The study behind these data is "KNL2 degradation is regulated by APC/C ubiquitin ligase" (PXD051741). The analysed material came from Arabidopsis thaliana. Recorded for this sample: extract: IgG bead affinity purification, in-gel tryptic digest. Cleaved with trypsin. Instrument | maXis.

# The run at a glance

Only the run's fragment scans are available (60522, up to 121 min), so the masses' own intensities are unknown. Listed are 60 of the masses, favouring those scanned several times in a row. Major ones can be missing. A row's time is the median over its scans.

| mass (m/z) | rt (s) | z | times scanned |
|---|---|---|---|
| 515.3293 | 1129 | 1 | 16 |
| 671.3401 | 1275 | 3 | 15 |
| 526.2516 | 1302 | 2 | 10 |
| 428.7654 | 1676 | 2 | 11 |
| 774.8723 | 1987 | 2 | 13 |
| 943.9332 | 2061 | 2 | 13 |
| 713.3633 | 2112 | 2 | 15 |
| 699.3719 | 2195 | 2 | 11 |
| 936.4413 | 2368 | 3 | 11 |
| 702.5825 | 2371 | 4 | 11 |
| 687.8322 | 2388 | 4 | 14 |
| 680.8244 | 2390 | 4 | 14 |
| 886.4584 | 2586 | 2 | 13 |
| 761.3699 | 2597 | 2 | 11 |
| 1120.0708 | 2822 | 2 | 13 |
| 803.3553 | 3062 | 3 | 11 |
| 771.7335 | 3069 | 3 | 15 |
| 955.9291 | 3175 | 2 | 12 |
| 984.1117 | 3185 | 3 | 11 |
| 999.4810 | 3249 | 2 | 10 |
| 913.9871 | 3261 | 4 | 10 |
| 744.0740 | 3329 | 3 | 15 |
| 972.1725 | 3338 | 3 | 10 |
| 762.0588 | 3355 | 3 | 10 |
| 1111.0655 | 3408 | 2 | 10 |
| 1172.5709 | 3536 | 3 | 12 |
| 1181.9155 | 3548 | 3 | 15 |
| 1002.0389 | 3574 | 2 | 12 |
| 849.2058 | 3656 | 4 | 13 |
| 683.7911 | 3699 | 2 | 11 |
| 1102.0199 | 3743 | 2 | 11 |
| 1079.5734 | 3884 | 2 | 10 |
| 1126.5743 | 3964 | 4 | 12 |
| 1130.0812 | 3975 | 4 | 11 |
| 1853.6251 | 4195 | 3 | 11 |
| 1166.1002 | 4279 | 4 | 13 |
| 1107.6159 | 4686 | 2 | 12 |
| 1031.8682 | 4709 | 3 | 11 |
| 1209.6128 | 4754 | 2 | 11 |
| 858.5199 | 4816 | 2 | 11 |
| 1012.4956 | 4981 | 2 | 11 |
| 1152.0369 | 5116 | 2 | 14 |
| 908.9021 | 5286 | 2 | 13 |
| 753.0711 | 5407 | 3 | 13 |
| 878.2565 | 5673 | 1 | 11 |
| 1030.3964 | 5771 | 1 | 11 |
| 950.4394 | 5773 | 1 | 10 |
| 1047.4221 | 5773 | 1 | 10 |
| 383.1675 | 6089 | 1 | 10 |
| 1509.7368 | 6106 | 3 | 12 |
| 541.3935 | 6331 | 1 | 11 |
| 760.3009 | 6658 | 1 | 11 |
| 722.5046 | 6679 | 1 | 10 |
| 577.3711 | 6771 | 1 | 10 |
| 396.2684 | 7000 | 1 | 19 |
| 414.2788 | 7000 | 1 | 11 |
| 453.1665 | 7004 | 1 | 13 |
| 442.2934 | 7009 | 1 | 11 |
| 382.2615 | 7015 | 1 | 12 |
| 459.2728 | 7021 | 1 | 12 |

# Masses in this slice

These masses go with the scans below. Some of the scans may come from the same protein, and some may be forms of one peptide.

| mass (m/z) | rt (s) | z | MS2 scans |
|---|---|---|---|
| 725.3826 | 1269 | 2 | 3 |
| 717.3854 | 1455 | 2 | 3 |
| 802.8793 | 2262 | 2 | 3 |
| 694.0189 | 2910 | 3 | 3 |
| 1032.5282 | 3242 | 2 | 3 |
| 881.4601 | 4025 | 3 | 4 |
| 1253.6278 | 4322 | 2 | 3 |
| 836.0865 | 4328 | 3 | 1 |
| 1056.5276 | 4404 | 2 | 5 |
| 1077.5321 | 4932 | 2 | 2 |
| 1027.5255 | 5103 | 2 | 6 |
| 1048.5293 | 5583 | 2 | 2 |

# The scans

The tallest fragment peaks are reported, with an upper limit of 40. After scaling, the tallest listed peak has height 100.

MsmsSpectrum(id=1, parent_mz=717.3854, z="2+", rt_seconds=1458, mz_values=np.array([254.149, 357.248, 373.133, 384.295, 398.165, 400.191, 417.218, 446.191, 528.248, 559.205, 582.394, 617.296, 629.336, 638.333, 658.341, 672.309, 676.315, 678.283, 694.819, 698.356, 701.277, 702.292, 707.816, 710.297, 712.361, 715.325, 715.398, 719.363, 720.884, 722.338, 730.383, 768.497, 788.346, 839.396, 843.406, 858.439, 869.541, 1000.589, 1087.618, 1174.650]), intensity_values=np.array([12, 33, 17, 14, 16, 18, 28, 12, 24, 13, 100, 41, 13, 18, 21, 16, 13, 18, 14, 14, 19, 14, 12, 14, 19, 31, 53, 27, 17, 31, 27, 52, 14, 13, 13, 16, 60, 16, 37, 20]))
Interpreted peaks: 582.394 (y5), 869.541 (y8), 768.497 (y7), 1087.618 (y10), 357.248 (y3), 1174.650 (y11), 1000.589 (y9), 629.336 (y12-18^2+)
Candidates: {"ASTSSMTSVPKPLK": 0.99}

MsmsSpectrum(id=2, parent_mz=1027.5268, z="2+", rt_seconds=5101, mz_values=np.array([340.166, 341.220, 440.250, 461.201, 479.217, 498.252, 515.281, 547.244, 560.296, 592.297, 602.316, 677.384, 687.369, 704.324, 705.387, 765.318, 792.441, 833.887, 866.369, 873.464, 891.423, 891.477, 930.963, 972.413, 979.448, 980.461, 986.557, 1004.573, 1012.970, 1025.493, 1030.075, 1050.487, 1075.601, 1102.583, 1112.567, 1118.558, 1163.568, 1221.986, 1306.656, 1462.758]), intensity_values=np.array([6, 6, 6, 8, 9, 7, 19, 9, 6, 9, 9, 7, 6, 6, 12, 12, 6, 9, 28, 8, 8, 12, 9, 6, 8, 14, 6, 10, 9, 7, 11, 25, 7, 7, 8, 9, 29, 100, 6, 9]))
Interpreted peaks: 1163.568 (y11), 866.369 (y8), 1050.487 (y10), 765.318 (y7), 891.477 (b8), 705.387 (b6), 1004.573 (b9), 592.297 (b5), 1462.758 (y14), 547.244 (y5), 479.217 (b4), 873.464 (b8-18), 461.201 (b4-18), 979.448 (y9), 1075.601 (b10), 677.384 (a6), 687.369 (b6-18), 986.557 (b9-18)
Candidates: {"YLSDILSVLALTMSADGER": 0.99}

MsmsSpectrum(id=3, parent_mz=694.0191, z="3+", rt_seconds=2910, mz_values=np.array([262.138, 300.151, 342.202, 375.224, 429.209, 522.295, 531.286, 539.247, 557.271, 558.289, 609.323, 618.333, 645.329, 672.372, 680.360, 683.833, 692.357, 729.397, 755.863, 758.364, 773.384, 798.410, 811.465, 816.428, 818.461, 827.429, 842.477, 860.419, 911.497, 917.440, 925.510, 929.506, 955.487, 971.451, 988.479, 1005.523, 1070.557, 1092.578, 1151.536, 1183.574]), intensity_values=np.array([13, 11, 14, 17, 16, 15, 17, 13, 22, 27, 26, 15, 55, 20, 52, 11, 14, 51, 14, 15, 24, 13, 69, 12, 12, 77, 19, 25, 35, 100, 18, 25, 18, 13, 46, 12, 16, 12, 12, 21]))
Interpreted peaks: 917.440 (y8), 645.329 (y5), 729.397 (b8), 988.479 (y9), 911.497 (b10-18), 860.419 (y7), 929.506 (b10), 773.384 (y6), 672.372 (b7), 842.477 (b9), 531.286 (y4), 971.451 (y9-17), 1151.536 (y10), 1092.578 (b11)
Candidates: {"IGAIM[Oxidation]GLGISYAGSQNDQIR": 0.99}

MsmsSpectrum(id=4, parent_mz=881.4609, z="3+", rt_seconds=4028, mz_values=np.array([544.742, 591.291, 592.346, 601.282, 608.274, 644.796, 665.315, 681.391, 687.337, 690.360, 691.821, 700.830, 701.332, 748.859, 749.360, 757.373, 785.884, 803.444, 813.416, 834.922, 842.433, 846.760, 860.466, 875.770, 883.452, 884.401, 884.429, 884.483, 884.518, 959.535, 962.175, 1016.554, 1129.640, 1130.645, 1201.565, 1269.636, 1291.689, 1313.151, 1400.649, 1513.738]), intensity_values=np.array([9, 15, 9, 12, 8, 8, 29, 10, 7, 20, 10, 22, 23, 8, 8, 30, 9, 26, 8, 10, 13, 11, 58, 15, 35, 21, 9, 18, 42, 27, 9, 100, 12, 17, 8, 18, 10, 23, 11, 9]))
Interpreted peaks: 1016.554 (y10), 860.466 (y8), 883.452 (b17-17^2+), 757.373 (b14^2+), 665.315 (b12^2+), 959.535 (y9), 803.444 (y7), 701.332 (b13^2+ iso1), 700.830 (b13^2+), 690.360 (y6), 1130.645 (y11 iso1), 591.291 (y5), 842.433 (b16^2+), 1129.640 (y11), 601.282 (b10^2+), 1400.649 (b13), 691.821 (b13-18^2+), 1513.738 (b14), 544.742 (b9^2+), 1201.565 (b10), 749.360 (b14-17^2+ iso1), 748.859 (b14-17^2+)
Candidates: {"YFHSNDNPIIAGALLGVGIVNC[Carbamidomethyl]GIK": 0.90}

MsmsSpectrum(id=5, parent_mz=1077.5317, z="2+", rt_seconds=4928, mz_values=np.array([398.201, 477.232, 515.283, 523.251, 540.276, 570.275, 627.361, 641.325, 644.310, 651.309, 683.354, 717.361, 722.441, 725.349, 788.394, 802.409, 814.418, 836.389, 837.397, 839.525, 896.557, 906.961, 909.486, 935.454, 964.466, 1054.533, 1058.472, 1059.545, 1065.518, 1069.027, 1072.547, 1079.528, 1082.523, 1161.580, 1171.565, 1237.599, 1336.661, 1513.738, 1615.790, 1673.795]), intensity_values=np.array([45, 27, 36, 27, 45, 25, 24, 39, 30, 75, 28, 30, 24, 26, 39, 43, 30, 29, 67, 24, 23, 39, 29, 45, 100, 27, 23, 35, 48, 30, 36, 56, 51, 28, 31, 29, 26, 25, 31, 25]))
Interpreted peaks: 651.309 (y6), 1082.523 (y10), 540.276 (b5), 935.454 (y9), 398.201 (b3), 641.325 (b6), 788.394 (b7), 1072.547 (b10), 1069.027 (p-17^2+), 836.389 (y8), 523.251 (b5-17), 1054.533 (b10-18), 1513.738 (y14)
Candidates: {"[Acetyl]-QNLAATFVNAFVNAGFGQDK": 0.40, "other": 0.60}

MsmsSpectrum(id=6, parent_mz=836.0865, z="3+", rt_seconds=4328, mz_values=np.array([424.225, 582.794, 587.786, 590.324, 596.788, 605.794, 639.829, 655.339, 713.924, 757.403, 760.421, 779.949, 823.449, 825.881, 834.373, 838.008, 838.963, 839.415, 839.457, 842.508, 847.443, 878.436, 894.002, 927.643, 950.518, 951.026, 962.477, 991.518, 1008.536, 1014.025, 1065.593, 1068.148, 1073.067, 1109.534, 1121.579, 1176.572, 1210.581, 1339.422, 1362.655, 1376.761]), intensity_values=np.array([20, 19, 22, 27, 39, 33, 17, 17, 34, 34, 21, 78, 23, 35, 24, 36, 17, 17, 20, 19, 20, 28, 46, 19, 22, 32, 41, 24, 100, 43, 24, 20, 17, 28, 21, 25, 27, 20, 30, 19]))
Interpreted peaks: 962.477 (y9), 1362.655 (y12), 590.324 (y5), 1176.572 (y11), 760.421 (y7), 424.225 (y8^2+), 847.443 (y8)
Candidates: {"TSAAASLGMIQLWDVDSGLSQLDK": 0.90}

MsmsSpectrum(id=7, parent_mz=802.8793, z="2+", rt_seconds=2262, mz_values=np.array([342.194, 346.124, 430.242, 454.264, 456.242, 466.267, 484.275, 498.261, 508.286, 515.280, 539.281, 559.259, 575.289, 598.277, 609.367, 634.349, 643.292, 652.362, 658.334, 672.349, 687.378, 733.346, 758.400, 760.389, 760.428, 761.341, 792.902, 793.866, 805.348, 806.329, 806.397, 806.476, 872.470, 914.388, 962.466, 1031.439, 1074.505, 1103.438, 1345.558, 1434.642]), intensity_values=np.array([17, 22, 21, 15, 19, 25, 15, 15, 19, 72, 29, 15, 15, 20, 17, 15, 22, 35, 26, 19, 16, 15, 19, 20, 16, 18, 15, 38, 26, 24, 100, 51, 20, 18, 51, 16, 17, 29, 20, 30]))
Interpreted peaks: 962.466 (y8), 793.866 (p-18^2+), 1434.642 (y12), 1103.438 (b9), 643.292 (b5), 1345.558 (b11)
Candidates: {"[Acetyl]-KDEDLSEEDLELK": 0.30, "other": 0.70}

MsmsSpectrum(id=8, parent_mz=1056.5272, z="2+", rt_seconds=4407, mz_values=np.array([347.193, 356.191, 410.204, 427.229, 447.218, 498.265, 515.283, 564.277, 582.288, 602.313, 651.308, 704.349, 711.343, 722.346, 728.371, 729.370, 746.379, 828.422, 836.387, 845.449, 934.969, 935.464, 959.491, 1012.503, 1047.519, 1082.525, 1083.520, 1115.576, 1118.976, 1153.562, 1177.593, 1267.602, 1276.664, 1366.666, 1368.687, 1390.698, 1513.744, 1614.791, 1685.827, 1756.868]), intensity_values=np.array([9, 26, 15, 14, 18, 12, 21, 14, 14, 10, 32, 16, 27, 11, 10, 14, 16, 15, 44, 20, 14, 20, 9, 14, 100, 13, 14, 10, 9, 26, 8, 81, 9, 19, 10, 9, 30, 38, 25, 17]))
Interpreted peaks: 1047.519 (p-18^2+), 1267.602 (y12), 836.387 (y8), 1614.791 (y15), 651.308 (y6), 1513.744 (y14), 356.191 (b3), 1153.562 (y11), 1685.827 (y16), 935.464 (y9), 845.449 (b8), 1366.666 (y13), 447.218 (y4), 1756.868 (y17), 746.379 (b7), 410.204 (b4-17), 828.422 (b8-17), 427.229 (b4), 1083.520 (y10 iso1), 582.288 (b6-17), 1082.525 (y10), 498.265 (b5), 722.346 (y7), 728.371 (b7-18), 959.491 (b9), 1390.698 (b13), 1276.664 (b12), 1177.593 (b11)
Candidates: {"QNLAATFVNAFVNAGFGQDK": 0.99}

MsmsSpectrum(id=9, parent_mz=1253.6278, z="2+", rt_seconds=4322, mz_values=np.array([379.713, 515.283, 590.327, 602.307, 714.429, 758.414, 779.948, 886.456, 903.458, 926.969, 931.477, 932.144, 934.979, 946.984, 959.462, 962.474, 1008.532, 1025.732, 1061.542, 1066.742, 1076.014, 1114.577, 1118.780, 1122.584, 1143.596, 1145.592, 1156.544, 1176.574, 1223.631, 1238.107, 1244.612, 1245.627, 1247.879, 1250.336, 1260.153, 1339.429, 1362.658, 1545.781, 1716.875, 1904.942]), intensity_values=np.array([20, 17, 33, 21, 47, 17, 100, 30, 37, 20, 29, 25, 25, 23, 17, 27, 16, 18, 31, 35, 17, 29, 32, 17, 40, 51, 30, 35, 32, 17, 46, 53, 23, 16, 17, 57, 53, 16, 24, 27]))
Same neutral mass as scan 6, in a different charge state and at about the same time. Recurring here: that scan's y9, y11 and y12.
Interpreted peaks: 1362.658 (y12), 1244.612 (p-18^2+), 903.458 (b10), 1176.574 (y11), 1061.542 (y10), 962.474 (y9), 1904.942 (y17), 1716.875 (y15), 602.307 (b7)
Candidates: {"TSAAASLGMIQLWDVDSGLSQLDK": 0.90}

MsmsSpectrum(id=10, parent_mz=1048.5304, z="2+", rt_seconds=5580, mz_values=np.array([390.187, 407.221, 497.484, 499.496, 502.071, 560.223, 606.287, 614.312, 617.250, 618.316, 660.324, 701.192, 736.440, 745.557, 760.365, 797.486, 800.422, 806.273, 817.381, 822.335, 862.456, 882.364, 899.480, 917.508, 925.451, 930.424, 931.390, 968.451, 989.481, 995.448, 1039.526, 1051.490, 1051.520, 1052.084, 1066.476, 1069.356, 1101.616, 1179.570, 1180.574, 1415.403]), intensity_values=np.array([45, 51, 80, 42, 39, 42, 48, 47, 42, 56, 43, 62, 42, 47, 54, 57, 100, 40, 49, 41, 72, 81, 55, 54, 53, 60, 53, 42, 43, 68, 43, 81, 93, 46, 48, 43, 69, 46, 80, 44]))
Interpreted peaks: 800.422 (b7-18), 882.364 (y8), 1101.616 (b10), 995.448 (y9), 618.316 (b5), 899.480 (b8-18), 917.508 (b8), 1066.476 (y10), 1179.570 (y11), 1039.526 (p-18^2+), 617.250 (y6-17)
Candidates: {"[Delta:H(2)C(2)]-YLSDILSVLALTM[Oxidation]SADGER": 0.35, "other": 0.65}

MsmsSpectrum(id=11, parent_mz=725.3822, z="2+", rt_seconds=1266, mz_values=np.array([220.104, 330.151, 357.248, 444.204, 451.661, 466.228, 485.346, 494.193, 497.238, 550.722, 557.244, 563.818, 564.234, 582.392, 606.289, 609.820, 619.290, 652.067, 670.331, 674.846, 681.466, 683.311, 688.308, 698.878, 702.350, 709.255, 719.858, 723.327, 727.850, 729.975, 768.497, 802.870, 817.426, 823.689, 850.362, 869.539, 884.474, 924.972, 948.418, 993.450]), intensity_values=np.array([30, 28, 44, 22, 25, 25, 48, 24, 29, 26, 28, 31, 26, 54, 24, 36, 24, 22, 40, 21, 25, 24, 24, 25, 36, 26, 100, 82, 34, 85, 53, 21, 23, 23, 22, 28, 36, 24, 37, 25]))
Relative to scan 1, the neutral mass is about 15.99 Da heavier. The peaks in common include scan 1's y3, y5, y7 and y8.
Interpreted peaks: 582.392 (y5), 768.497 (y7), 485.346 (y4), 357.248 (y3), 869.539 (y8), 681.466 (y6), 850.362 (b9-18)
Candidates: {"ASTSSM[Oxidation]TSVPKPLK": 0.90}

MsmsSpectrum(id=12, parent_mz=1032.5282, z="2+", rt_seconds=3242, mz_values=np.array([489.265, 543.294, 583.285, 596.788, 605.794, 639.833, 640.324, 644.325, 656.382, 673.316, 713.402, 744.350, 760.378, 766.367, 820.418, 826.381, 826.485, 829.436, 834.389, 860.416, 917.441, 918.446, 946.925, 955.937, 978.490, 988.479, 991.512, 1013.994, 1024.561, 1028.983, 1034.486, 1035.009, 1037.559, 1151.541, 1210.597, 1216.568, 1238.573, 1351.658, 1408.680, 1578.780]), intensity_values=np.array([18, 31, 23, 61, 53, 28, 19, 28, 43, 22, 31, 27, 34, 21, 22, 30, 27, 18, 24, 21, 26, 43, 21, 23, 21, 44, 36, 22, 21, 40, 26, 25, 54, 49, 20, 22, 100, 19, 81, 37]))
Against scan 3, this peptide measures about 15.99 Da lighter. Shared peaks include scan 3's y7, y8, y9 and y10. Moved by the same mass: that scan's b7 to 656.382, b8 to 713.402, b9 to 826.485.
Interpreted peaks: 1238.573 (y11), 1408.680 (y13), 1151.541 (y10), 988.479 (y9), 656.382 (b7), 1578.780 (y15), 713.402 (b8), 543.294 (b6), 826.485 (b9), 917.441 (y8), 860.416 (y7), 1351.658 (y12)
Candidates: {"IGAIMGLGISYAGSQNDQIR": 0.90}

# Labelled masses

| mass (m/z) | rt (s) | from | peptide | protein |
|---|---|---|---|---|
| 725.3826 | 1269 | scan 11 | ASTSSM[Oxidation]TSVPKPLK | RPN1A |
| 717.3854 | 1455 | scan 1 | ASTSSMTSVPKPLK | RPN1A |
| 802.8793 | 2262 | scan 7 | [Acetyl]-KDEDLSEEDLELK (only a guess) | RPN1A, if the peptide is right |
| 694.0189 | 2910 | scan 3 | IGAIM[Oxidation]GLGISYAGSQNDQIR | RPN1A |
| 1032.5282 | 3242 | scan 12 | IGAIMGLGISYAGSQNDQIR | RPN1A |
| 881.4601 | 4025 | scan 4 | YFHSNDNPIIAGALLGVGIVNC[Carbamidomethyl]GIK | RPN1A |
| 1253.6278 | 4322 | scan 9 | TSAAASLGMIQLWDVDSGLSQLDK | RPN1A |
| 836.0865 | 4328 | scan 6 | TSAAASLGMIQLWDVDSGLSQLDK | RPN1A |
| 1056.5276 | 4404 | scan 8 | QNLAATFVNAFVNAGFGQDK | RPN1A |
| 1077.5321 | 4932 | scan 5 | [Acetyl]-QNLAATFVNAFVNAGFGQDK (only a guess) | RPN1A, if the peptide is right |
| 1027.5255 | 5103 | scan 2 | YLSDILSVLALTMSADGER | RPN1A |
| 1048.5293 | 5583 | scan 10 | [Delta:H(2)C(2)]-YLSDILSVLALTM[Oxidation]SADGER (only a guess) | RPN1A, if the peptide is right |

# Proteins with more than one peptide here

- Scans 1, 2, 3, 4, 6, 8, 9, 11 and 12: 6 peptides of 26S proteasome non-ATPase regulatory subunit 2 homolog A (RPN1A, Q9SIV2). These scans cover residues 78-91, 115-133, 368-387, 413-461 and 484-503 of its 891 residues. Scans 5, 7 and 10 may belong here too.